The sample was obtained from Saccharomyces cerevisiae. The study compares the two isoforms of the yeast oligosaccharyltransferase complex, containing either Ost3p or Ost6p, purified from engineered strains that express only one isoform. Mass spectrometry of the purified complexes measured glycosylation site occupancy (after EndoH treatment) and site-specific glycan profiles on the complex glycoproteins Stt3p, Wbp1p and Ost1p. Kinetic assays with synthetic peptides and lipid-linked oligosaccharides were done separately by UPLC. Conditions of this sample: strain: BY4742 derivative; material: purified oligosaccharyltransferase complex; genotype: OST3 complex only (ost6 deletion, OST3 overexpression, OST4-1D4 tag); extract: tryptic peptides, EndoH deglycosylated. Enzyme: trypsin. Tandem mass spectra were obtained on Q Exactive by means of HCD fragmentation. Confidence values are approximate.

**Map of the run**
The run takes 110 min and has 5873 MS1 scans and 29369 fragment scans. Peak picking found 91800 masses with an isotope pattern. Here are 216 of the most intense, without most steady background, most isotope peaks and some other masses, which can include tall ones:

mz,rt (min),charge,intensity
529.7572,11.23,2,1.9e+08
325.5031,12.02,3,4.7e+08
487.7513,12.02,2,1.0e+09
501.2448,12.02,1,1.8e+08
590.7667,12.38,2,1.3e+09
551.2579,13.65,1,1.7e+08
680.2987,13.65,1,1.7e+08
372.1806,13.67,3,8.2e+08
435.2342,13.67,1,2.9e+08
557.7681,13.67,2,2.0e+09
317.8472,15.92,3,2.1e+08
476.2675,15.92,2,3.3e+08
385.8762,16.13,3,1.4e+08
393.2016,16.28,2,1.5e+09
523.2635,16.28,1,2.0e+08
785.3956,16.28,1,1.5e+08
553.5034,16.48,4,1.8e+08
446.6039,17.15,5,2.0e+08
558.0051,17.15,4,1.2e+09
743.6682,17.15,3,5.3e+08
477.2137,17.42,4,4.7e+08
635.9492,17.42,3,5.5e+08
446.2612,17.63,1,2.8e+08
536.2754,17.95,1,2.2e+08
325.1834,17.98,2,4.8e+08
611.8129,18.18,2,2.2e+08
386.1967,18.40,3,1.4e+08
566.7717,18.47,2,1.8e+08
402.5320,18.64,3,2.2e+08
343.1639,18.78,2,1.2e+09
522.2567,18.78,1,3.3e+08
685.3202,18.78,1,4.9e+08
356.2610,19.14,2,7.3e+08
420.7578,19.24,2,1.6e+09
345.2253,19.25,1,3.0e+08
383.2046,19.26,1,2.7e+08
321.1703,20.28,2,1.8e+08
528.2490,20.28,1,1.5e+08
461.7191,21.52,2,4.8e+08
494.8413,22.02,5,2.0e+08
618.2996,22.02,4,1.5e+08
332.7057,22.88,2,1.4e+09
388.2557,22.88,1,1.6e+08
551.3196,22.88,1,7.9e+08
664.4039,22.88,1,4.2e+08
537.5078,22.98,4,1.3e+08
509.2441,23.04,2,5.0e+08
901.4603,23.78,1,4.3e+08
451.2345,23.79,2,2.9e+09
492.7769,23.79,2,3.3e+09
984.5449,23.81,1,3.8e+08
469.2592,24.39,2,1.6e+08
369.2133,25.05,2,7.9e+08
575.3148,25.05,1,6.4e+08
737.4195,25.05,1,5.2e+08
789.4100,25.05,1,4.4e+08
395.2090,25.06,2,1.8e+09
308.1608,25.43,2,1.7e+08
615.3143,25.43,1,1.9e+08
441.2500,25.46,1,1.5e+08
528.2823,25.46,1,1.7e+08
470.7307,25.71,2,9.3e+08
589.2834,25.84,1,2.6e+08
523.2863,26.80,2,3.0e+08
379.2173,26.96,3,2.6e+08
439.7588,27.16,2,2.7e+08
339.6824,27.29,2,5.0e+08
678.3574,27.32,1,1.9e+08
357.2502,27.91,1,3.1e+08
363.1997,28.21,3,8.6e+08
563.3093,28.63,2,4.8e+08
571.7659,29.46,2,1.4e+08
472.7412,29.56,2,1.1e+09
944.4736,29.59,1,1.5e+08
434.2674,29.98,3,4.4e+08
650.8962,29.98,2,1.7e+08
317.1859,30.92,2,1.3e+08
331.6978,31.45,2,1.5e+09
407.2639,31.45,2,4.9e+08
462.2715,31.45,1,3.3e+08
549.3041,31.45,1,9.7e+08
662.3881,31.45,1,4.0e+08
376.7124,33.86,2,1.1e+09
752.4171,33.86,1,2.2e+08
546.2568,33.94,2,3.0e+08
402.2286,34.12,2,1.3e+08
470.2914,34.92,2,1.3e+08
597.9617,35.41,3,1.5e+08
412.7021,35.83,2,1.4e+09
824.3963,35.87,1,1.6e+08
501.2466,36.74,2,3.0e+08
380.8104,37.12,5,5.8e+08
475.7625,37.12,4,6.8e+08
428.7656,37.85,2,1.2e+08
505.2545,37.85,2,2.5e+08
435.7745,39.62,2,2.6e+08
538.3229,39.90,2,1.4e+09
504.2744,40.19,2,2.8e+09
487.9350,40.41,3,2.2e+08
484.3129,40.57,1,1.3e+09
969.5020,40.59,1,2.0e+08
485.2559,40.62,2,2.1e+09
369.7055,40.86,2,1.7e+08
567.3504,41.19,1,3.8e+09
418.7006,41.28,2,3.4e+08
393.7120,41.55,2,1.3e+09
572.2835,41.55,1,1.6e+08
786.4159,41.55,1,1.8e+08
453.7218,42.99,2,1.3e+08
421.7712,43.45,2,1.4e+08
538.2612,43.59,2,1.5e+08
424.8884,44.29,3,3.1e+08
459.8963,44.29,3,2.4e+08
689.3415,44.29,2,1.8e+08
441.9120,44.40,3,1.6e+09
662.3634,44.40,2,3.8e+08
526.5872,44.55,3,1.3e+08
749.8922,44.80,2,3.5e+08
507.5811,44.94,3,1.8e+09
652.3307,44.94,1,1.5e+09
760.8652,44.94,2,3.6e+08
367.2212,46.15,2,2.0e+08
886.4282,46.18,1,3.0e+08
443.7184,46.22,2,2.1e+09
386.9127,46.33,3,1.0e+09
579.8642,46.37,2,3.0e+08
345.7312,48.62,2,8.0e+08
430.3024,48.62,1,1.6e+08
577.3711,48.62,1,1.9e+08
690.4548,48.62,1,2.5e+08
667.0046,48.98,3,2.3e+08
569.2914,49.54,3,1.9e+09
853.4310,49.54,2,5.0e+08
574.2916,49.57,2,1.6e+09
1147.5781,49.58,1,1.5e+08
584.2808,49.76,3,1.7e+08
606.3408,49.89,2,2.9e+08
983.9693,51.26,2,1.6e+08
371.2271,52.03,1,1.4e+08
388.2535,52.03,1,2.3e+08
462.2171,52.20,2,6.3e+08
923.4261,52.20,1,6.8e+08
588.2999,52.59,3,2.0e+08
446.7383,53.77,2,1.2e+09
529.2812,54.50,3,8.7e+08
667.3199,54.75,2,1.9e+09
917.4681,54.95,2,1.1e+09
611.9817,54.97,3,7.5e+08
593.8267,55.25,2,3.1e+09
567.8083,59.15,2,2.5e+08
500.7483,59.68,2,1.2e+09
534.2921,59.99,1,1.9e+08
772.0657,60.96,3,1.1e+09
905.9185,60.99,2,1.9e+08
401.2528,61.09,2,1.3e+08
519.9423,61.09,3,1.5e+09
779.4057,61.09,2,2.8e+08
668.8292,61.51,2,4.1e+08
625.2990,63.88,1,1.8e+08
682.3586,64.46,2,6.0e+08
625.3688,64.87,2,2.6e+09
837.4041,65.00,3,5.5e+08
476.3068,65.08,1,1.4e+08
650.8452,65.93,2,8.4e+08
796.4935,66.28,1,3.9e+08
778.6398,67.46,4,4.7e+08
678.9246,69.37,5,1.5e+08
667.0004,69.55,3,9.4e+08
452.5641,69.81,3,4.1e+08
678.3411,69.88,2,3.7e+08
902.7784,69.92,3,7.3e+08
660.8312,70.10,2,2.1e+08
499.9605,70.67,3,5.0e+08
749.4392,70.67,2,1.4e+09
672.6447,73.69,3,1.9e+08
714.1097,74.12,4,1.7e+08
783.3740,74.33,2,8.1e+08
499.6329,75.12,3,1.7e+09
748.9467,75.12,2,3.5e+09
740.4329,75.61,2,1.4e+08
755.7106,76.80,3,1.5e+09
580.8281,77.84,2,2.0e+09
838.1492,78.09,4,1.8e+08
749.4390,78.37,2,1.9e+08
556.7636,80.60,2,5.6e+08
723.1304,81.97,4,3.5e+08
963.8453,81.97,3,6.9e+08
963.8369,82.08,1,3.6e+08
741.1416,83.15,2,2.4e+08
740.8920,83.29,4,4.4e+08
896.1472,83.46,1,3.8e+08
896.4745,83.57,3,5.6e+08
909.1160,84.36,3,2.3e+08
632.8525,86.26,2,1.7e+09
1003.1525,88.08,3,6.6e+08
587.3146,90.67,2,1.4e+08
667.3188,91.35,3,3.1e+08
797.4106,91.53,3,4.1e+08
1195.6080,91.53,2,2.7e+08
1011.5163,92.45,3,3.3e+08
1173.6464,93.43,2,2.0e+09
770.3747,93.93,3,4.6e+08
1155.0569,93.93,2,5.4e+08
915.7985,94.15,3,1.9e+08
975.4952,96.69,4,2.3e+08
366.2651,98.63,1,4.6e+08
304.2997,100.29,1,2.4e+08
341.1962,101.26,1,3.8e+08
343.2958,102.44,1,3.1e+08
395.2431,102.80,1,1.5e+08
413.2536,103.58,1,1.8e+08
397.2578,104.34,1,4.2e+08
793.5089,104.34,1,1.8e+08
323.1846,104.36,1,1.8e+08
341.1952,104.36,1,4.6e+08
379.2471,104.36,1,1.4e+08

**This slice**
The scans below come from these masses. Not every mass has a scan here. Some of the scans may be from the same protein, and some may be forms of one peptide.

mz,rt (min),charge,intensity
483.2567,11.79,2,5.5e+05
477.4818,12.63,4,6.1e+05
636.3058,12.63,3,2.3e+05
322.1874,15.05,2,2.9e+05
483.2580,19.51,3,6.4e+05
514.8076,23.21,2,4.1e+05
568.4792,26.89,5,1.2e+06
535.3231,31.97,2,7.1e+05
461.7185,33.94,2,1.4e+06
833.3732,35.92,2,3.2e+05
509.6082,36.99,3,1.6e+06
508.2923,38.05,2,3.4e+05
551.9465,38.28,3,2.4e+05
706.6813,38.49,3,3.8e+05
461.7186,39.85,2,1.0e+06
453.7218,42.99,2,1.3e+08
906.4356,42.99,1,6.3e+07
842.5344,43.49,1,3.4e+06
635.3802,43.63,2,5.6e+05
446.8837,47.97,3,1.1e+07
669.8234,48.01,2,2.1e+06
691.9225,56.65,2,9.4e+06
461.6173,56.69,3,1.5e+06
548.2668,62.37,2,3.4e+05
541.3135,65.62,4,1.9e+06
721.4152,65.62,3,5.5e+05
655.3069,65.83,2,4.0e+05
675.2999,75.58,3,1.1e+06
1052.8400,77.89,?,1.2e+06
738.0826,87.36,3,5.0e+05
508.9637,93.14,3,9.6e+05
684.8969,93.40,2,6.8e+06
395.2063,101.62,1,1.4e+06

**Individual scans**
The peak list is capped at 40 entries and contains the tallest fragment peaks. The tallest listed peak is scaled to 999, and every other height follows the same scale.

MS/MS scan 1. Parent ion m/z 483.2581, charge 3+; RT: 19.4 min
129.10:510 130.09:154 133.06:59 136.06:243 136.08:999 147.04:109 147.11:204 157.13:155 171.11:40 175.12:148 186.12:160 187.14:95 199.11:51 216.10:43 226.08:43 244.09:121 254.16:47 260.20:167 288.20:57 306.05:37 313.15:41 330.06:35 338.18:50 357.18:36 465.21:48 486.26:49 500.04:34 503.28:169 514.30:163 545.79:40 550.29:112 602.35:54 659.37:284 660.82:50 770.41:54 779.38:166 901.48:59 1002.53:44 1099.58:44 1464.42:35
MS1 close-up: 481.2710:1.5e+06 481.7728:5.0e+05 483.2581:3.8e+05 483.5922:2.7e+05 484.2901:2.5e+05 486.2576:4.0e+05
Candidate sequences:
#1 YGKPTNQGVNELK [secure]
Protein: Large ribosomal subunit protein eL15A (RPL15A, P05748) (or a close relative)
Assigned peaks: 129.10 is y1-H2O, 130.09 is y1-NH3, 136.08 is immonium Y, 147.11 is y1, 171.11 is PT-CO internal, 186.12 is GK internal, 199.11 is PT internal, 216.10 is TN internal, 226.08 is NE-H2O internal, 244.09 is NE internal, 260.20 is y2, 313.15 is PTN internal, 357.18 is NEL internal, 486.26 is y4-NH3, 503.28 is y4, 550.29 is y10^2+, 602.35 is y5, 659.37 is y6, 770.41 is y7-NH3, 901.48 is y8, 1002.53 is y9, 1099.58 is y10

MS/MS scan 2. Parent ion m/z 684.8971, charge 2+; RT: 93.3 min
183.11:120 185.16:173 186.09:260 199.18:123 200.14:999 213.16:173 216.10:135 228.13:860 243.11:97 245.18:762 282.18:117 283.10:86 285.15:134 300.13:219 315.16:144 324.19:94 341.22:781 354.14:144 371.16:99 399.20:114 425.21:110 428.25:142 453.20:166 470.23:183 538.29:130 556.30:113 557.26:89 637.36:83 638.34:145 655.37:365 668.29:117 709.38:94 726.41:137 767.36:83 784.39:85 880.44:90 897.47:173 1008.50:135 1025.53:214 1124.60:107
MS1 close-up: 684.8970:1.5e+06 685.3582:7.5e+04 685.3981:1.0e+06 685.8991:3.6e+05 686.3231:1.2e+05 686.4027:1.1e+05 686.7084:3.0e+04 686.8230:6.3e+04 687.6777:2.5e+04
Candidate sequences:
#1 NLISQVANGQVLI [secure]
Protein: Dolichyl-diphosphooligosaccharide--protein glycosyltransferase subunit 1 (OST1, P41543)
Assigned peaks: 185.16 is VL-CO internal, 186.09 is AN internal, 200.14 is a2, 213.16 is VL internal, 216.10 is SQ internal, 228.13 is b2, 243.11 is ANG internal, 245.18 is y2, 285.15 is VAN internal, 300.13 is NGQ internal, 315.16 is SQV internal, 324.19 is b3-NH3, 341.22 is b3, 371.16 is ANGQ internal, 399.20 is NGQV internal, 428.25 is b4, 538.29 is b5-H2O, 556.30 is b5, 637.36 is b6-H2O, 638.34 is b6-NH3, 655.37 is b6, 709.38 is b7-NH3, 726.41 is b7, 880.44 is b9-NH3, 897.47 is b9, 1008.50 is b10-NH3, 1025.53 is b10, 1124.60 is b11

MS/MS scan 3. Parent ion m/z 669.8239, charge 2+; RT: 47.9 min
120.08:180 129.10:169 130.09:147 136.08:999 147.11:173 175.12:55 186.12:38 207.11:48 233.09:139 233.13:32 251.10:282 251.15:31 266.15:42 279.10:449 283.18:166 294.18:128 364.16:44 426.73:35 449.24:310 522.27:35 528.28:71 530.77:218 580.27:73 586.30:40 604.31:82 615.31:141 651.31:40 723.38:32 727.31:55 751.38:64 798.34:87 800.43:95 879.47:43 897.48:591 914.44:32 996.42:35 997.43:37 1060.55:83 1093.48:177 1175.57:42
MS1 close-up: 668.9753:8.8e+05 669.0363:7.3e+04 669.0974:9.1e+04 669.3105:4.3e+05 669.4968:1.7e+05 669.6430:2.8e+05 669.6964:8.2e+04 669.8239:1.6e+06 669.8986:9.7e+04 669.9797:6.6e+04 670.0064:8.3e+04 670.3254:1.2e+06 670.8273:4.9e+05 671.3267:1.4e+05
Candidate sequences:
#1 YDYPK[Carbamidomethyl]SSFFK [probable]
Protein: Dolichyl-diphosphooligosaccharide--protein glycosyltransferase subunit 1 (OST1, P41543)
Assigned peaks: 120.08 is immonium F, 129.10 is y1-H2O, 130.09 is y1-NH3, 136.08 is immonium Y, 147.11 is y1, 251.10 is a2, 279.10 is b2, 283.18 is PK[Carbamidomethyl] internal, 294.18 is y2, 449.24 is y7^2+, 522.27 is y8-NH3^2+, 528.28 is y4, 530.77 is y8^2+, 604.31 is PK[Carbamidomethyl]SSF internal, 615.31 is y5, 751.38 is PK[Carbamidomethyl]SSFF internal, 800.43 is y6, 879.47 is y7-H2O, 897.48 is y7, 1060.55 is y8, 1175.57 is y9

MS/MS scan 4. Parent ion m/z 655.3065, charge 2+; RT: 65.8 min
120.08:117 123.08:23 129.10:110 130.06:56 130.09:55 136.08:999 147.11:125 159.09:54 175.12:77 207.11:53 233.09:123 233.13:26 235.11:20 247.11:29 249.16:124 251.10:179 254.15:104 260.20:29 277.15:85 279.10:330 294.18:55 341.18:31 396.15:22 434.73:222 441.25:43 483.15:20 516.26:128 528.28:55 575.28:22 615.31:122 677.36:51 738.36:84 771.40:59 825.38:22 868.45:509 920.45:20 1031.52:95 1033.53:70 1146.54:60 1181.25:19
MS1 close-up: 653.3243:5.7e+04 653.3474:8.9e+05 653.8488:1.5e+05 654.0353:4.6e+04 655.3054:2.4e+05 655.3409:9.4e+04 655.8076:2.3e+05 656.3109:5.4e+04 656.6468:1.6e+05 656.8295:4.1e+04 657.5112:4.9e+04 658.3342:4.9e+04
Against scan 3, this peptide measures about 29.03 Da lighter. The peaks in common include scan 3's b2, y1, y2, y4 and y5. Shifted by that mass, divided by the ion's charge: scan 3's y6 to 771.40, y7 to 868.45, y7^2+ to 434.73, y8 to 1031.52, y8^2+ to 516.26.
Candidate sequences:
#1 YDYPK[Formyl]SSFFK [probable]
Protein: Dolichyl-diphosphooligosaccharide--protein glycosyltransferase subunit 1 (OST1, P41543)
Assigned peaks: 120.08 is immonium F, 129.10 is y1-H2O, 130.09 is y1-NH3, 136.08 is immonium Y, 147.11 is y1, 207.11 is SF-CO internal, 235.11 is SF internal, 251.10 is a2, 254.15 is PK[Formyl] internal, 277.15 is y2-NH3, 279.10 is b2, 294.18 is y2, 341.18 is PK[Formyl]S internal, 434.73 is y7^2+, 441.25 is y3, 516.26 is y8^2+, 528.28 is y4, 575.28 is PK[Formyl]SSF internal, 615.31 is y5, 771.40 is y6, 868.45 is y7, 1031.52 is y8, 1146.54 is y9

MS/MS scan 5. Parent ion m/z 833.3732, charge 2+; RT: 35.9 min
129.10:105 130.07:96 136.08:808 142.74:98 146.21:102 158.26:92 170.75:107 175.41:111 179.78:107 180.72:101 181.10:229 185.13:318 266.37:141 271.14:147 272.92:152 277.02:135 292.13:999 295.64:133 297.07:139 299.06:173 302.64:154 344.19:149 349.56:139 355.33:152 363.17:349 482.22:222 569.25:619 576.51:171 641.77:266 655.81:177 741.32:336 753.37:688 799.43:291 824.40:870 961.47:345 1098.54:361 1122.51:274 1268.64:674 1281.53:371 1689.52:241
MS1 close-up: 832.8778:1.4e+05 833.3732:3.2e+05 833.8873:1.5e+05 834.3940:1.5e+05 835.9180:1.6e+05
Candidate sequences:
#1 IAAQ[Deamidated]C[Carbamidomethyl]C[Carbamidomethyl]HAALSC[Carbamidomethyl]FR [uncertain]
#2 IAAQC[Carbamidomethyl]C[Carbamidomethyl]HAALSC[Carbamidomethyl]FR as its M+1 isotope [outside chance]
Protein: Peptidyl-tRNA hydrolase 2 (PTH2, P34222)
Assigned peaks, taking the likeliest candidate: 185.13 is b2, 482.22 is y3, 569.25 is y4, 741.32 is y12^2+, 753.37 is y6, 824.40 is y7, 961.47 is y8, 1281.53 is y10

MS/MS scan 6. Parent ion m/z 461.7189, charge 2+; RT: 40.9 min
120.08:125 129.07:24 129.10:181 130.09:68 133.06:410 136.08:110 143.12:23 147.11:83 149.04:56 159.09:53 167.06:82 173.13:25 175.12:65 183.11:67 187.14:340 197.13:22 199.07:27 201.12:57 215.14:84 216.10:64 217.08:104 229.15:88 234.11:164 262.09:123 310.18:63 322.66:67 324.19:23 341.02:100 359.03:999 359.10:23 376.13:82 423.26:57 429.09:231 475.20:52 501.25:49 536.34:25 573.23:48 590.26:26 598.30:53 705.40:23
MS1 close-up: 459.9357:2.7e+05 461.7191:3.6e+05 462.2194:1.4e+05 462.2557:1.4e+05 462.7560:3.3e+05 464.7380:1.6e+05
Candidate sequences:
#1 TLNM[Oxidation]NVTN [secure]
Protein: Dolichyl-diphosphooligosaccharide--protein glycosyltransferase subunit 1 (OST1, P41543)
Assigned peaks: 133.06 is y1, 187.14 is a2, 197.13 is b2-H2O, 215.14 is b2, 216.10 is y2-H2O, 217.08 is y2-NH3, 234.11 is y2, 376.13 is NM[Oxidation]N internal, 475.20 is NM[Oxidation]NV internal, 573.23 is b5-NH3, 590.26 is b5

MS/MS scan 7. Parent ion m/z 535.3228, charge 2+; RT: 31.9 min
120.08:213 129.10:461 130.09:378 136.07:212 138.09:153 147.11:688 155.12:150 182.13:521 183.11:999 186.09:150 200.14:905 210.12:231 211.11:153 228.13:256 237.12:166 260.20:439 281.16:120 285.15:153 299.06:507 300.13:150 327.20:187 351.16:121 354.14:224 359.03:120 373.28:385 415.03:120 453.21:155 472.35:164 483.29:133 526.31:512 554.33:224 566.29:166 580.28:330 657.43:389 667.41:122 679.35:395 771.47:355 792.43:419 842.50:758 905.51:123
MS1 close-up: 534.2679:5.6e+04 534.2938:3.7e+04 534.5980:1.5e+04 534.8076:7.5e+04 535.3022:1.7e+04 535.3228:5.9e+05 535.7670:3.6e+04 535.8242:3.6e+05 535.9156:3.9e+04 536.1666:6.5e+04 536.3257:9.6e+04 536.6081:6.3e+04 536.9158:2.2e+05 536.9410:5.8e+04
Candidate sequences:
#1 QVANGQVLIK [secure]
Protein: Dolichyl-diphosphooligosaccharide--protein glycosyltransferase subunit 1 (OST1, P41543)
Assigned peaks: 129.10 is y1-H2O, 130.09 is y1-NH3, 147.11 is y1, 186.09 is AN internal, 200.14 is a2, 210.12 is b2-H2O, 211.11 is b2-NH3, 228.13 is b2, 260.20 is y2, 281.16 is b3-H2O, 285.15 is VAN internal, 300.13 is NGQ internal, 373.28 is y3, 453.21 is b5-NH3, 472.35 is y4, 526.31 is p-H2O^2+, 580.28 is b6-H2O, 657.43 is y6, 679.35 is b7-H2O, 771.47 is y7, 792.43 is b8-H2O, 842.50 is y8, 905.51 is b9-H2O

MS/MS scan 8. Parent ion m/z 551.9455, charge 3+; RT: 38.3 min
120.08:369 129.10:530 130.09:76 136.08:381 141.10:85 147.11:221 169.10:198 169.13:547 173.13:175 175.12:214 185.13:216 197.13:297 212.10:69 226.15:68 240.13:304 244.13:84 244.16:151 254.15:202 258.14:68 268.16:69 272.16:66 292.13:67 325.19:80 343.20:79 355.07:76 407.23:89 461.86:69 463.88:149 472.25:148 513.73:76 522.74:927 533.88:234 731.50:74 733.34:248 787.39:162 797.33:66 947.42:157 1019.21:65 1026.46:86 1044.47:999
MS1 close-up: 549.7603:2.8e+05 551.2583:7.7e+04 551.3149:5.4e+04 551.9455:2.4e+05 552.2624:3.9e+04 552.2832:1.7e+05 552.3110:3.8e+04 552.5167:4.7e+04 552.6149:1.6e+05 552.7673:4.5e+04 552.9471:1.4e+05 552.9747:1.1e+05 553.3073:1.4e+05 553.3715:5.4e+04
Candidate sequences:
#1 ASIAAPVPC[Carbamidomethyl]SDLHSTK [probable]
Protein: Uncharacterized transporter ESBP6 (ESBP6, P53918)
Assigned peaks: 129.10 is y1-H2O, 130.09 is y1-NH3, 141.10 is AP-CO internal, 147.11 is y1, 169.10 is AP internal, 169.13 is PV-CO internal, 185.13 is IA internal, 197.13 is PV internal, 240.13 is AAP internal, 244.16 is a3, 254.15 is b3-H2O, 268.16 is APV internal, 272.16 is b3, 325.19 is b4-H2O, 343.20 is b4, 472.25 is y4, 513.73 is y9-H2O^2+, 522.74 is y9^2+, 787.39 is y7, 947.42 is y8, 1026.46 is y9-H2O, 1044.47 is y9

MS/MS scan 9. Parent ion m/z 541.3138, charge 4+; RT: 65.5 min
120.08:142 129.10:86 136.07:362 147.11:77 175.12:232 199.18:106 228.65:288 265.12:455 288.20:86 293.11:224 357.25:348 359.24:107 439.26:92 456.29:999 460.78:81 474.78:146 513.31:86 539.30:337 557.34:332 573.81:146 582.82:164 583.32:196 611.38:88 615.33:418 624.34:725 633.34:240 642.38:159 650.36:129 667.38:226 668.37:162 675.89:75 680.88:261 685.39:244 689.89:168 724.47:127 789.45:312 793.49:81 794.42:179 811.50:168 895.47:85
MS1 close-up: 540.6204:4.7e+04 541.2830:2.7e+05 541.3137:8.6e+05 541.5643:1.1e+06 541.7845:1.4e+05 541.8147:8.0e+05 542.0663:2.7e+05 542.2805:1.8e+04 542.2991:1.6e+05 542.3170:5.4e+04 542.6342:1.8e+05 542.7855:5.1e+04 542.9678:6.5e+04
Candidate sequences:
#1 RLVELLSHESTLVQTPALR [secure]
Protein: Importin subunit alpha (SRP1, Q02821)
Assigned peaks: 175.12 is y1, 228.65 is y4^2+, 288.20 is y2, 359.24 is y3, 439.26 is y4-NH3, 456.29 is y4, 474.78 is b8^2+, 539.30 is b9^2+, 557.34 is y5, 573.81 is b10-H2O^2+, 582.82 is b10^2+, 583.32 is b10^2+ 13C, 611.38 is b5, 624.34 is b11-H2O^2+, 633.34 is b11^2+, 667.38 is y6-H2O, 668.37 is y6-NH3, 680.88 is b12-H2O^2+, 685.39 is y6, 689.89 is b12^2+, 724.47 is b6, 793.49 is b7-H2O, 811.50 is b7

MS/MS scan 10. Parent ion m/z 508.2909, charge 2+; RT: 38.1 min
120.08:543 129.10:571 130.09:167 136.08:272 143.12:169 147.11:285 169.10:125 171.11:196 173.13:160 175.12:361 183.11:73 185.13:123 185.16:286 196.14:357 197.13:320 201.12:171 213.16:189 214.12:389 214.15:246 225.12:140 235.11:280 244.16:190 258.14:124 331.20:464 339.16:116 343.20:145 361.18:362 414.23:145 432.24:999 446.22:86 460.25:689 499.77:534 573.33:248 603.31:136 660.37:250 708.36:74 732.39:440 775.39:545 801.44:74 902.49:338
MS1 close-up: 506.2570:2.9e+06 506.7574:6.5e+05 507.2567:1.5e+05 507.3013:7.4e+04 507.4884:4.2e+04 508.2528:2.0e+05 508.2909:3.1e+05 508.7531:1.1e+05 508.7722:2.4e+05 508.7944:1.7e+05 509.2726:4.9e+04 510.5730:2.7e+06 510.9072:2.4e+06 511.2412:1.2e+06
Candidate sequences:
#1 LGLSNVPSTK [secure]
Protein: Protein STB1 (STB1, P42845)
Assigned peaks: 129.10 is y1-H2O, 130.09 is y1-NH3, 143.12 is a2, 147.11 is y1, 171.11 is b2, 258.14 is GLS internal, 414.23 is y4-H2O, 432.24 is y4, 732.39 is y7, 902.49 is y9

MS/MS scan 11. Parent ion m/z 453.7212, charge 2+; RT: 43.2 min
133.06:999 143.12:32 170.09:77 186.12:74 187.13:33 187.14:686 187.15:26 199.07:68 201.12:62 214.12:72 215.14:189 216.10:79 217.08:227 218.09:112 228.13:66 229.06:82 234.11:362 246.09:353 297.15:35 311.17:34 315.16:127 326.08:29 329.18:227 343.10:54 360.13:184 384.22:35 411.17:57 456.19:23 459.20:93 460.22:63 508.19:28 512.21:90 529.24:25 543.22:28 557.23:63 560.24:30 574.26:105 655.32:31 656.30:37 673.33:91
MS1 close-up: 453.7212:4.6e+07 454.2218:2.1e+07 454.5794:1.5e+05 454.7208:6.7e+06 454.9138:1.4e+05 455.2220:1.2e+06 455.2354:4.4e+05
Relative to scan 6, the neutral mass is about 16.00 Da lighter. Shared peaks include that scan's b2, y1 and y2. Shifted by that mass: scan 6's b5 to 574.26.
Candidate sequences:
#1 TLNMNVTN [secure]
Protein: Dolichyl-diphosphooligosaccharide--protein glycosyltransferase subunit 1 (OST1, P41543)
Assigned peaks: 133.06 is y1, 186.12 is NV-CO internal, 187.14 is a2, 201.12 is VT internal, 214.12 is NV internal, 215.14 is b2, 216.10 is y2-H2O, 217.08 is y2-NH3, 218.09 is NM-CO internal, 228.13 is LN internal, 234.11 is y2, 246.09 is NM internal, 311.17 is b3-H2O, 315.16 is y3-H2O, 329.18 is b3, 360.13 is NMN internal, 459.20 is NMNV internal, 460.22 is b4, 557.23 is b5-NH3, 560.24 is y5-H2O, 574.26 is b5, 655.32 is b6-H2O, 656.30 is b6-NH3, 673.33 is b6

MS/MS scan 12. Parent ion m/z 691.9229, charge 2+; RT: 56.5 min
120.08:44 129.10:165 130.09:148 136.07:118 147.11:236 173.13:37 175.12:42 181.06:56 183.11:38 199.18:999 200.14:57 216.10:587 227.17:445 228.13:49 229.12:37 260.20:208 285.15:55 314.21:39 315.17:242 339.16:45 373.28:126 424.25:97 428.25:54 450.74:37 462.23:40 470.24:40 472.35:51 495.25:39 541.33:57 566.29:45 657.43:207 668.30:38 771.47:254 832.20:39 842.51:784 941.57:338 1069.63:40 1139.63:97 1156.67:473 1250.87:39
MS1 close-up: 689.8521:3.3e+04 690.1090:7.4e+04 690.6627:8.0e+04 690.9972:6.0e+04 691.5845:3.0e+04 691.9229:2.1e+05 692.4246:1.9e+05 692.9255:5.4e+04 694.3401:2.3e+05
Compared with scan 7, the neutral mass is about 313.20 Da heavier. The peaks in common include scan 7's y1, y2, y3, y4, y6, y7 and y8. Shifted by that mass: scan 7's b2 to 541.33 (b5 here).
Candidate sequences:
#1 LISQVANGQVLIK [secure]
Protein: Dolichyl-diphosphooligosaccharide--protein glycosyltransferase subunit 1 (OST1, P41543)
Assigned peaks: 129.10 is y1-H2O, 130.09 is y1-NH3, 147.11 is y1, 199.18 is a2, 200.14 is QV-CO internal, 216.10 is SQ internal, 227.17 is b2, 228.13 is QV internal, 260.20 is y2, 285.15 is VAN internal, 314.21 is b3, 315.17 is SQV internal, 373.28 is y3, 424.25 is b4-H2O, 428.25 is ISQV internal, 472.35 is y4, 541.33 is b5, 657.43 is y6, 771.47 is y7, 842.51 is y8, 941.57 is y9, 1069.63 is y10, 1139.63 is y11-NH3, 1156.67 is y11

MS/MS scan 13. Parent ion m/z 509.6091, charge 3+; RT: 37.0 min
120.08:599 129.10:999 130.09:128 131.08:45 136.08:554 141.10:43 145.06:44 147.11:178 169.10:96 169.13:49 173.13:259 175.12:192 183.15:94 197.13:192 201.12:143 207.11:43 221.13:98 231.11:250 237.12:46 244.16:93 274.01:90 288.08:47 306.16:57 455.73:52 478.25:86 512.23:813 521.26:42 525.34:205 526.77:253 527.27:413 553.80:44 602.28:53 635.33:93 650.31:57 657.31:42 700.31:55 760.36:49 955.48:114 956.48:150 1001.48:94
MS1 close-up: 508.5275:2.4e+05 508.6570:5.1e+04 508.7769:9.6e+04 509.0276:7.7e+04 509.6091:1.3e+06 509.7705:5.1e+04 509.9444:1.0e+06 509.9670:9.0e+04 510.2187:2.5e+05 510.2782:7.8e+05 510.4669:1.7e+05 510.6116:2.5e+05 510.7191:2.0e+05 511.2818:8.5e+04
Candidate sequences: no reliable match

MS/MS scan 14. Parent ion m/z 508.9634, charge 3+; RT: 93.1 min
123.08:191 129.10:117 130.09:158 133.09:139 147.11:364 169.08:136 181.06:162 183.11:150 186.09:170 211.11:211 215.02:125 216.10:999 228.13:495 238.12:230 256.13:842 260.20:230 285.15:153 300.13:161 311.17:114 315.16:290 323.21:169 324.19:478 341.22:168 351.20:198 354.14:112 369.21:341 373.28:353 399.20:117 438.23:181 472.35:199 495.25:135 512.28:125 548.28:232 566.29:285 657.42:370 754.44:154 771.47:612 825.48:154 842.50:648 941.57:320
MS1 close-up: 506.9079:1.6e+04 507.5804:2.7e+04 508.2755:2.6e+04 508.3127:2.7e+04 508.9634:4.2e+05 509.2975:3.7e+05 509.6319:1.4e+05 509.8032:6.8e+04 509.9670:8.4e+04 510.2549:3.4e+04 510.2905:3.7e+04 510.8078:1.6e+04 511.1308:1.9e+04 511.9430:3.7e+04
Relative to scan 12, this peptide measures about 142.04 Da heavier. The peaks in common include that scan's y1, y2, y3, y4, y6, y7, y8 and y9.
Candidate sequences:
#1 NLIS[Formyl]QVANGQVLIK [uncertain]
#2 [Formyl]-NLISQVANGQVLIK [outside chance]
Protein: Dolichyl-diphosphooligosaccharide--protein glycosyltransferase subunit 1 (OST1, P41543), if the peptide is right
Assigned peaks, taking the likeliest candidate: 129.10 is y1-H2O, 130.09 is y1-NH3, 147.11 is y1, 186.09 is AN internal, 211.11 is b2-NH3, 228.13 is b2, 260.20 is y2, 285.15 is VAN internal, 300.13 is NGQ internal, 323.21 is b3-H2O, 324.19 is b3-NH3, 341.22 is b3, 373.28 is y3, 399.20 is NGQV internal, 438.23 is b4-H2O, 472.35 is y4, 566.29 is b5-H2O, 657.42 is y6, 754.44 is y7-NH3, 771.47 is y7, 825.48 is y8-NH3, 842.50 is y8, 941.57 is y9

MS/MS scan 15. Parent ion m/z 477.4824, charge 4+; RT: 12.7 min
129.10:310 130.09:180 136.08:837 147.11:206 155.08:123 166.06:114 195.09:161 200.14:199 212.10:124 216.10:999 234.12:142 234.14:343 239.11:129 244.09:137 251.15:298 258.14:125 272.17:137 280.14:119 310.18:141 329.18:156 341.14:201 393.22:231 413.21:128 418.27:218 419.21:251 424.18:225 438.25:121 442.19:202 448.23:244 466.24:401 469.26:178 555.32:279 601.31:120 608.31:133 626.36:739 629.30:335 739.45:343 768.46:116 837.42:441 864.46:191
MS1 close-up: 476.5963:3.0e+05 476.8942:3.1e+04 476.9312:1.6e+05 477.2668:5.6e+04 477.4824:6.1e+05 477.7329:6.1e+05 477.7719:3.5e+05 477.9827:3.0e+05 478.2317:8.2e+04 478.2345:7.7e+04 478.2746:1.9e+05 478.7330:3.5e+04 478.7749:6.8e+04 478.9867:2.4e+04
Candidate sequences:
#1 IHGSAYPGGETPAQQHEK [probable]
Protein: Retrograde regulation protein 3 (RTG3, P38165)
Assigned peaks: 129.10 is y1-H2O, 130.09 is y1-NH3, 136.08 is immonium Y, 147.11 is y1, 212.10 is PGG internal, 216.10 is GSA internal, 244.09 is GGE internal, 251.15 is b2, 258.14 is y2-H2O, 341.14 is PGGE internal, 413.21 is y3, 419.21 is y7^2+, 438.25 is a5, 442.19 is PGGET internal, 448.23 is b5-H2O, 466.24 is b5, 601.31 is a6, 629.30 is b6, 837.42 is y7

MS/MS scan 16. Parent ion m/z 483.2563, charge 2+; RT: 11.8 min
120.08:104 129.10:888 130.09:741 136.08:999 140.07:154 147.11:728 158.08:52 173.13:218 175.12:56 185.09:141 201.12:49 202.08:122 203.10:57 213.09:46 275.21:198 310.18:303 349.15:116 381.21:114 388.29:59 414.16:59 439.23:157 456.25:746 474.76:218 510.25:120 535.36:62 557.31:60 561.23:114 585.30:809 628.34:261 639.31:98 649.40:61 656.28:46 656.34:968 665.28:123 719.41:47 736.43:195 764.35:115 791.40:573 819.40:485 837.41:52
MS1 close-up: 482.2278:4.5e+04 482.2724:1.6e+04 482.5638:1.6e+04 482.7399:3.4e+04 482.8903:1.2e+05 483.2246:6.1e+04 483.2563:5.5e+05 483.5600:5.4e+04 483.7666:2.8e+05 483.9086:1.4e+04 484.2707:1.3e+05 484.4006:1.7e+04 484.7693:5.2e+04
Candidate sequences:
#1 RLADEAYK [secure]
Protein: Endonuclease NBR9 (NBR9, Q08954)
Assigned peaks: 129.10 is y1-H2O, 130.09 is y1-NH3, 136.08 is immonium Y, 147.11 is y1, 310.18 is y2, 381.21 is y3, 439.23 is b4-NH3, 456.25 is b4, 510.25 is y4, 557.31 is a5, 585.30 is b5, 628.34 is a6, 639.31 is b6-NH3, 656.34 is b6, 791.40 is a7, 819.40 is b7
Further peaks fit a co-eluting peptide: ETSNFIKK (2+), giving 275.21 is y2, 388.29 is y3, 535.36 is y4, 649.40 is y5, 736.43 is y6

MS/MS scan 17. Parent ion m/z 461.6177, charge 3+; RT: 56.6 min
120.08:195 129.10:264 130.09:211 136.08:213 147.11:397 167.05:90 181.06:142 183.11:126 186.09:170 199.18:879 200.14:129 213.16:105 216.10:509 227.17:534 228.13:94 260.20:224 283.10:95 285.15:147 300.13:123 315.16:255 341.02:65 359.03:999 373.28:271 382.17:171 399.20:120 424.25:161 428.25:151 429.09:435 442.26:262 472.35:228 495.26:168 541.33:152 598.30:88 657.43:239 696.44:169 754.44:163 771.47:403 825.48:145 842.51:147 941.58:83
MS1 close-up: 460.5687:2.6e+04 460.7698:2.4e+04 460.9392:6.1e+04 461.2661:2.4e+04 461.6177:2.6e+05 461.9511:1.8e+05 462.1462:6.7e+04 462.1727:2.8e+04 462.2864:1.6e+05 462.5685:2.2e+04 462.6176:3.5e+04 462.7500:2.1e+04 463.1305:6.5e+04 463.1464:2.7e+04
The same neutral mass as scan 12, in a different charge state and at about the same time. Shared peaks include scan 12's y1, y2, y3, y4, y6, y7, y8 and y9.
Candidate sequences:
#1 LISQVANGQVLIK [secure]
Protein: Dolichyl-diphosphooligosaccharide--protein glycosyltransferase subunit 1 (OST1, P41543)
Assigned peaks: 129.10 is y1-H2O, 130.09 is y1-NH3, 147.11 is y1, 186.09 is AN internal, 199.18 is a2, 200.14 is QV-CO internal, 213.16 is VL internal, 216.10 is SQ internal, 227.17 is b2, 228.13 is QV internal, 260.20 is y2, 285.15 is VAN internal, 300.13 is NGQ internal, 315.16 is SQV internal, 373.28 is y3, 399.20 is NGQV internal, 424.25 is b4-H2O, 428.25 is ISQV internal, 442.26 is b4, 472.35 is y4, 541.33 is b5, 657.43 is y6, 754.44 is y7-NH3, 771.47 is y7, 825.48 is y8-NH3, 842.51 is y8, 941.58 is y9

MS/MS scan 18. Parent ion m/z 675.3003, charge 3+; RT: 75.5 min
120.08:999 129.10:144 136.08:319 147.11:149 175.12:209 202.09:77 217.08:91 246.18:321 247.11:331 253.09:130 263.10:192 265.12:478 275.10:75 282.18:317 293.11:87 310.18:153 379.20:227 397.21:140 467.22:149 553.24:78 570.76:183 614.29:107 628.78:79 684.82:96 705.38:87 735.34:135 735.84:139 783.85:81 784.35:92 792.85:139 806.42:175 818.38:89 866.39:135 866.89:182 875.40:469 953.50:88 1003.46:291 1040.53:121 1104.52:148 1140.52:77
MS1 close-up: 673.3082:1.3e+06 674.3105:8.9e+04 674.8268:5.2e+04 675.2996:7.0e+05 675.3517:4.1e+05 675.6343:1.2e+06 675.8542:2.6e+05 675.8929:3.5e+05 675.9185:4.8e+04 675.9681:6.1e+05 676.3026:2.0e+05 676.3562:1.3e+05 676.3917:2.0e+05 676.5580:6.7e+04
Candidate sequences:
#1 EYFDTLDHQGGFFYER [secure]
Protein: Glycolipid 2-alpha-mannosyltransferase (KRE2, P27809)
Assigned peaks: 120.08 is immonium F, 136.08 is immonium Y, 175.12 is y1, 217.08 is DT internal, 253.09 is DH internal, 263.10 is FD internal, 265.12 is a2, 275.10 is b2-H2O, 293.11 is b2, 467.22 is y3, 570.76 is y9^2+, 614.29 is y4, 684.82 is y11^2+, 735.34 is y12^2+, 735.84 is y12^2+ 13C, 783.85 is y13-H2O^2+, 784.35 is y13-H2O^2+ 13C, 792.85 is y13^2+, 818.38 is y6, 866.39 is y14^2+, 866.89 is y14^2+ 13C, 875.40 is y7, 1003.46 is y8, 1140.52 is y9

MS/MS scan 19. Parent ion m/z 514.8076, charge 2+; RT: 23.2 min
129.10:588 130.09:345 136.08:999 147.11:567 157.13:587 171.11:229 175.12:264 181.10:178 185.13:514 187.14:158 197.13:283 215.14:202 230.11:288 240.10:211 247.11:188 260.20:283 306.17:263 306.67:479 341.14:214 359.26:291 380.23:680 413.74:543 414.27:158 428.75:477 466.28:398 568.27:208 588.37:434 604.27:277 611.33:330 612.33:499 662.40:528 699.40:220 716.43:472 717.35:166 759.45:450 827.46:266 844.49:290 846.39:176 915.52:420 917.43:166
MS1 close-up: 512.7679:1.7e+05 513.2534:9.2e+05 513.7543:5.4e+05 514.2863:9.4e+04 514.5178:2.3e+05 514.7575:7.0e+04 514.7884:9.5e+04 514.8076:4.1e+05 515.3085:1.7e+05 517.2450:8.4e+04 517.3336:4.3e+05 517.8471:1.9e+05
Candidate sequences:
#1 LAQQTQVLK [secure]
Protein: RNA-binding protein RMD9-like, mitochondrial (YBR238C, P38330)
Assigned peaks: 129.10 is y1-H2O, 130.09 is y1-NH3, 147.11 is y1, 157.13 is a2, 185.13 is b2, 260.20 is y2, 359.26 is y3, 413.74 is y7-H2O^2+, 588.37 is y5, 699.40 is y6-NH3, 716.43 is y6, 827.46 is y7-NH3, 844.49 is y7, 915.52 is y8
Further peaks fit a co-eluting peptide: IAELEGENR (2+), giving 175.12 is y1, 604.27 is y5, 717.35 is y6, 846.39 is y7, 917.43 is y8

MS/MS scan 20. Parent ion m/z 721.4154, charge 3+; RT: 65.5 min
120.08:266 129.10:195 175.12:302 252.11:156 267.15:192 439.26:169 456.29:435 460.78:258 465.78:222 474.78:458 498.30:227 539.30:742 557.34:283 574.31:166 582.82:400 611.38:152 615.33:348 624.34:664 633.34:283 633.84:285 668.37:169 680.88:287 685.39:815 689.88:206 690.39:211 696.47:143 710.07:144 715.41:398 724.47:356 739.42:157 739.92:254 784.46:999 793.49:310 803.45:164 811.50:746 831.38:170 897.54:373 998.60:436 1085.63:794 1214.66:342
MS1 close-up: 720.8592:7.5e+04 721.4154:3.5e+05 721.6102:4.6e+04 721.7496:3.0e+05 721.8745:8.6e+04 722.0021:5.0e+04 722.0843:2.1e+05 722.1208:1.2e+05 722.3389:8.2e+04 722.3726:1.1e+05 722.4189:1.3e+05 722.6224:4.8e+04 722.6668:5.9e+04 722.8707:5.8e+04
The same neutral mass as scan 9, in a different charge state and at about the same time. The peaks in common include that scan's b9^2+, b10^2+, b11^2+, b12^2+, y1, y4, y5 and y6.
Candidate sequences:
#1 RLVELLSHESTLVQTPALR [secure]
Protein: Importin subunit alpha (SRP1, Q02821)
Assigned peaks: 175.12 is y1, 439.26 is y4-NH3, 456.29 is y4, 465.78 is b8-H2O^2+, 474.78 is b8^2+, 498.30 is b4, 539.30 is b9^2+, 557.34 is y5, 582.82 is b10^2+, 611.38 is b5, 624.34 is b11-H2O^2+, 633.34 is b11^2+, 633.84 is b11^2+ 13C, 668.37 is y6-NH3, 680.88 is b12-H2O^2+, 685.39 is y6, 689.88 is b12^2+, 690.39 is b12^2+ 13C, 696.47 is a6, 715.41 is p-H2O^3+, 724.47 is b6, 739.42 is b13^2+, 739.92 is b13^2+ 13C, 784.46 is y7, 793.49 is b7-H2O, 803.45 is b14^2+, 811.50 is b7, 897.54 is y8, 998.60 is y9, 1085.63 is y10, 1214.66 is y11

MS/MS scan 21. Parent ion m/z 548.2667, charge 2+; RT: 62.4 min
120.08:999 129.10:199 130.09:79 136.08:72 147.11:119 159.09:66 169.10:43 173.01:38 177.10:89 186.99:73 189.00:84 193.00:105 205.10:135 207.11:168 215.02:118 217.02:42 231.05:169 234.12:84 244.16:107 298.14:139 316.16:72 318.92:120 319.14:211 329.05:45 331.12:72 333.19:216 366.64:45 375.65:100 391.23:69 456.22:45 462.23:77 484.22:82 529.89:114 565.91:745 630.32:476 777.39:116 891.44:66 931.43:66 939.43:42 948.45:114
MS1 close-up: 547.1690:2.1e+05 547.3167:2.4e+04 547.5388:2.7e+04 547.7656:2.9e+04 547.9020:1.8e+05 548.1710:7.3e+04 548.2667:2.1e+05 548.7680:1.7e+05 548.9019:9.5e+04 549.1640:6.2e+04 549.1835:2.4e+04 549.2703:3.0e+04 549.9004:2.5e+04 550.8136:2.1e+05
Candidate sequences:
#1 FGNFPAEWK [secure]
Protein: Protein RFS1 (RFS1, P38234)
Assigned peaks: 120.08 is immonium F, 129.10 is y1-H2O, 130.09 is y1-NH3, 147.11 is y1, 159.09 is immonium W, 169.10 is PA internal, 177.10 is a2, 205.10 is b2, 298.14 is PAE internal, 316.16 is y2-NH3, 319.14 is b3, 333.19 is y2, 462.23 is y3, 484.22 is PAEW internal, 630.32 is y5, 777.39 is y6, 891.44 is y7, 948.45 is y8

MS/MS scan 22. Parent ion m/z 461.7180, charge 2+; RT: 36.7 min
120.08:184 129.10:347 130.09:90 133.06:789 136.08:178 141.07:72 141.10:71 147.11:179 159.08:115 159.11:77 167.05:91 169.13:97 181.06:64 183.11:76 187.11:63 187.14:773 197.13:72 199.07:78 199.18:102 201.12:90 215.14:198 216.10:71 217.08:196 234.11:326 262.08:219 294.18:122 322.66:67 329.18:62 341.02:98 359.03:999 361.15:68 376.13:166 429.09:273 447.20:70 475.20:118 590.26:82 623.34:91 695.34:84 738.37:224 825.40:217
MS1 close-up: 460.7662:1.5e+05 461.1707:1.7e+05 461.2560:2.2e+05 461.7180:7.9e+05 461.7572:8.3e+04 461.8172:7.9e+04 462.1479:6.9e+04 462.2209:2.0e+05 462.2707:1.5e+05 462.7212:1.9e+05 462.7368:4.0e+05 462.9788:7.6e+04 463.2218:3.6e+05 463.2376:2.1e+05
The same precursor as scan 6, but 4 min earlier. Shared peaks include scan 6's b2, b5, y1 and y2.
Candidate sequences:
#1 TLNM[Oxidation]NVTN [secure]
Protein: Dolichyl-diphosphooligosaccharide--protein glycosyltransferase subunit 1 (OST1, P41543)
Assigned peaks: 133.06 is y1, 187.14 is a2, 197.13 is b2-H2O, 215.14 is b2, 216.10 is y2-H2O, 217.08 is y2-NH3, 234.11 is y2, 329.18 is b3, 361.15 is M[Oxidation]NV internal, 376.13 is NM[Oxidation]N internal, 475.20 is NM[Oxidation]NV internal, 590.26 is b5

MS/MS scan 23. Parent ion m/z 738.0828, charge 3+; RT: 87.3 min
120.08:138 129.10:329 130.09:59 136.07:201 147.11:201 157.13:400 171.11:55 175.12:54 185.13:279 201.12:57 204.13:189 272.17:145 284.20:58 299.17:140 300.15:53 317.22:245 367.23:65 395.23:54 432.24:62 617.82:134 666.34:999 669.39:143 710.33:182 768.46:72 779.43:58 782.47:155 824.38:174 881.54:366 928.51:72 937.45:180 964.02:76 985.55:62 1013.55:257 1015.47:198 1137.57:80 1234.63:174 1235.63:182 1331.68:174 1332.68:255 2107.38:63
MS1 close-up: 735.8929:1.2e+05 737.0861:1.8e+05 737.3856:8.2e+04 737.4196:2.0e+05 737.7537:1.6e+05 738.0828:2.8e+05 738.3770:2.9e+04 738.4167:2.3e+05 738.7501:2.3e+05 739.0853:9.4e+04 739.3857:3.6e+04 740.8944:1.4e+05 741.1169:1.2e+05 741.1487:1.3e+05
Candidate sequences:
#1 IKELGQLVPPSLLNYDDLGK [secure]
Protein: Retrograde regulation protein 3 (RTG3, P38165)
Assigned peaks: 129.10 is y1-H2O, 130.09 is y1-NH3, 136.07 is immonium Y, 147.11 is y1, 171.11 is LG internal, 201.12 is SL internal, 204.13 is y2, 299.17 is LGQ internal, 300.15 is ELG internal, 317.22 is y3, 395.23 is PPSL internal, 432.24 is y4, 617.82 is y11^2+, 666.34 is y12^2+, 669.39 is b6, 710.33 is y6, 782.47 is b7, 824.38 is y7, 881.54 is b8, 937.45 is y8, 1137.57 is y10, 1234.63 is y11, 1235.63 is y11 13C, 1331.68 is y12, 1332.68 is y12 13C

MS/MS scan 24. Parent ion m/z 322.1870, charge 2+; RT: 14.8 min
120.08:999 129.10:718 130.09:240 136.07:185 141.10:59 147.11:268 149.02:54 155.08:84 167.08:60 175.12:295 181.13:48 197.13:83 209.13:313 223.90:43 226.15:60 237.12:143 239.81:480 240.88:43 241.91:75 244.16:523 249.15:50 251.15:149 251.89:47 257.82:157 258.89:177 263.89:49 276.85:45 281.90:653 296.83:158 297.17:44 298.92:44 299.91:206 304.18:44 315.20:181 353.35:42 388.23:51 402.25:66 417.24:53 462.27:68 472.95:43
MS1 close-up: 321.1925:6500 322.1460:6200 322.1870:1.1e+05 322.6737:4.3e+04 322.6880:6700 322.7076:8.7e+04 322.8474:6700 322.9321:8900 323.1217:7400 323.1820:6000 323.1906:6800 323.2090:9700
Candidate sequences: unidentified

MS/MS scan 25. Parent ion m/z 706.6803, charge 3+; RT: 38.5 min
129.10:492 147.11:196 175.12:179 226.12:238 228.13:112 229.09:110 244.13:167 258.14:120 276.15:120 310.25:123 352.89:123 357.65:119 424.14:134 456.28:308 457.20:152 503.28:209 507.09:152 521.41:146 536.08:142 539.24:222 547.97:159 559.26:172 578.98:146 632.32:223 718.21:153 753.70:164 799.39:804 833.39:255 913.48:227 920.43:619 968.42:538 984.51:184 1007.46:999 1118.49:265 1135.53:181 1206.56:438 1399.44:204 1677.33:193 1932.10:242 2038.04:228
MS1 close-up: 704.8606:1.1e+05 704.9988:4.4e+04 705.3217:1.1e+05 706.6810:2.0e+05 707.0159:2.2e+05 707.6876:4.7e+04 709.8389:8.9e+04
Candidate sequences:
#1 DKVLDNNLAQSSSNENLEK [secure]
Protein: Nuclear rim protein 1 (NUR1, Q12066)
Assigned peaks: 129.10 is y1-H2O, 147.11 is y1, 226.12 is b2-H2O, 228.13 is NL internal, 229.09 is NN internal, 244.13 is b2, 258.14 is y2-H2O, 276.15 is y2, 456.28 is b4, 457.20 is LDNN internal, 503.28 is y4, 559.26 is y10-H2O^2+, 632.32 is y5, 799.39 is b7, 833.39 is y7, 920.43 is y8, 1007.46 is y9, 1118.49 is y10-NH3, 1206.56 is y11

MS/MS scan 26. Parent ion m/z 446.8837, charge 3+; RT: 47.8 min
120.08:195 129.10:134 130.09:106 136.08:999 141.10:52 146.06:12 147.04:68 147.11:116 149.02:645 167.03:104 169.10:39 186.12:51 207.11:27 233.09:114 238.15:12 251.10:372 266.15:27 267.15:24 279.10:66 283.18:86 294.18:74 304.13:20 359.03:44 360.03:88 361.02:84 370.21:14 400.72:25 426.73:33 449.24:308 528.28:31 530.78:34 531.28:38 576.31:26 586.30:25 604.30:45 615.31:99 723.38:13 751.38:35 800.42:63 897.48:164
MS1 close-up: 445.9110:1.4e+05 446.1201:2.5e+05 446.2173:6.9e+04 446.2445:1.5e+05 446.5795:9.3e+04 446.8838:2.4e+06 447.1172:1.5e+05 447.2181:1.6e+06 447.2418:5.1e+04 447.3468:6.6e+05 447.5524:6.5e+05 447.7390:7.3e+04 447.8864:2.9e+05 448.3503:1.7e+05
The same neutral mass as scan 3, at another charge and at about the same time. The peaks in common include that scan's y1, y2, y4, y5, y6, y7, y7^2+ and y8^2+.
Candidate sequences:
#1 YDYPK[Carbamidomethyl]SSFFK [probable]
Protein: Dolichyl-diphosphooligosaccharide--protein glycosyltransferase subunit 1 (OST1, P41543)
Assigned peaks: 120.08 is immonium F, 129.10 is y1-H2O, 130.09 is y1-NH3, 136.08 is immonium Y, 147.11 is y1, 251.10 is a2, 279.10 is b2, 283.18 is PK[Carbamidomethyl] internal, 294.18 is y2, 370.21 is PK[Carbamidomethyl]S internal, 400.72 is y6^2+, 449.24 is y7^2+, 528.28 is y4, 530.78 is y8^2+, 531.28 is y8^2+ 13C, 604.30 is PK[Carbamidomethyl]SSF internal, 615.31 is y5, 751.38 is PK[Carbamidomethyl]SSFF internal, 800.42 is y6, 897.48 is y7

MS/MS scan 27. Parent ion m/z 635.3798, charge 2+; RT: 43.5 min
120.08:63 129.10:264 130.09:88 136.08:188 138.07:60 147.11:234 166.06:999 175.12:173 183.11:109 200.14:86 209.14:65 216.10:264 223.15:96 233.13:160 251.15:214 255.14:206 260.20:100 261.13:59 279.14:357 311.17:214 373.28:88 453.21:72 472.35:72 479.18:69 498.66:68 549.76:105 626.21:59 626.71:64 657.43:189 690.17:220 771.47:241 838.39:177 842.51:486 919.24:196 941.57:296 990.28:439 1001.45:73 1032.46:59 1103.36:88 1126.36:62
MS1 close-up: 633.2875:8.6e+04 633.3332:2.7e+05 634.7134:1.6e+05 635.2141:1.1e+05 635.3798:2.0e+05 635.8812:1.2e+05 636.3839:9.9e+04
Against scan 12, this peptide measures about 113.09 Da lighter. Recurring here: scan 12's y1, y2, y3, y4, y6, y7, y8 and y9.
Candidate sequences:
#1 ISQVANGQVLIK [secure]
Protein: Dolichyl-diphosphooligosaccharide--protein glycosyltransferase subunit 1 (OST1, P41543)
Assigned peaks: 129.10 is y1-H2O, 130.09 is y1-NH3, 147.11 is y1, 183.11 is b2-H2O, 260.20 is y2, 311.17 is b3-H2O, 373.28 is y3, 472.35 is y4, 657.43 is y6, 771.47 is y7, 842.51 is y8, 941.57 is y9

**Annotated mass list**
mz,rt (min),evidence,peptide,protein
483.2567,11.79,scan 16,RLADEAYK,NBR9
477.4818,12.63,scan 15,IHGSAYPGGETPAQQHEK,RTG3
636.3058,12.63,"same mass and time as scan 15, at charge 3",IHGSAYPGGETPAQQHEK,RTG3
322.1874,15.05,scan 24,unknown,-
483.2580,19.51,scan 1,YGKPTNQGVNELK,RPL15A (or a close relative)
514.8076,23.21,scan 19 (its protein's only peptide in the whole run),LAQQTQVLK,YBR238C (rests on one peptide)
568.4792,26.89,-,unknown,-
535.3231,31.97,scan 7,QVANGQVLIK,OST1
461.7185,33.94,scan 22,TLNM[Oxidation]NVTN,OST1
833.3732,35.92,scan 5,IAAQ[Deamidated]C[Carbamidomethyl]C[Carbamidomethyl]HAALSC[Carbamidomethyl]FR (uncertain),PTH2
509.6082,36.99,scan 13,unknown,-
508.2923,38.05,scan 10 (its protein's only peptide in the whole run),LGLSNVPSTK,STB1 (rests on one peptide)
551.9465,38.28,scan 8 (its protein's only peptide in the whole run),ASIAAPVPC[Carbamidomethyl]SDLHSTK,ESBP6 (rests on one peptide)
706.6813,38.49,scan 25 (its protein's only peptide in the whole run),DKVLDNNLAQSSSNENLEK,NUR1 (rests on one peptide)
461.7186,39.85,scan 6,TLNM[Oxidation]NVTN,OST1
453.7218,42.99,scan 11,TLNMNVTN,OST1
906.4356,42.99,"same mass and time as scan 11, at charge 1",TLNMNVTN,OST1
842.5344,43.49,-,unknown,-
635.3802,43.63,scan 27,ISQVANGQVLIK,OST1
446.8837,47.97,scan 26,YDYPK[Carbamidomethyl]SSFFK,OST1
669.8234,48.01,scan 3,YDYPK[Carbamidomethyl]SSFFK,OST1
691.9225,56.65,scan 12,LISQVANGQVLIK,OST1
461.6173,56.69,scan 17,LISQVANGQVLIK,OST1
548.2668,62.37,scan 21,FGNFPAEWK,RFS1
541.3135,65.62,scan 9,RLVELLSHESTLVQTPALR,SRP1
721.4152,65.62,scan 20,RLVELLSHESTLVQTPALR,SRP1
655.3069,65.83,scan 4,YDYPK[Formyl]SSFFK,OST1
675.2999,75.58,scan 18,EYFDTLDHQGGFFYER,KRE2
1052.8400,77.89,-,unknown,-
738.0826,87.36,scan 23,IKELGQLVPPSLLNYDDLGK,RTG3
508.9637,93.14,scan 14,NLIS[Formyl]QVANGQVLIK (uncertain),"OST1, if the peptide is right"
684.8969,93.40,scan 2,NLISQVANGQVLI,OST1
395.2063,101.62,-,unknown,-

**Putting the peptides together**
- Scans 2, 3, 4, 6, 7, 11, 12, 17, 22, 26 and 27: 6 peptides of Dolichyl-diphosphooligosaccharide--protein glycosyltransferase subunit 1 (OST1, P41543). These scans cover residues 425-448 and 469-476 of its 476 residues. Scan 14 may belong here too.
- Scans 15 and 23: 2 peptides of Retrograde regulation protein 3 (RTG3, P38165). These scans cover residues 46-63 and 305-324 of its 486 residues.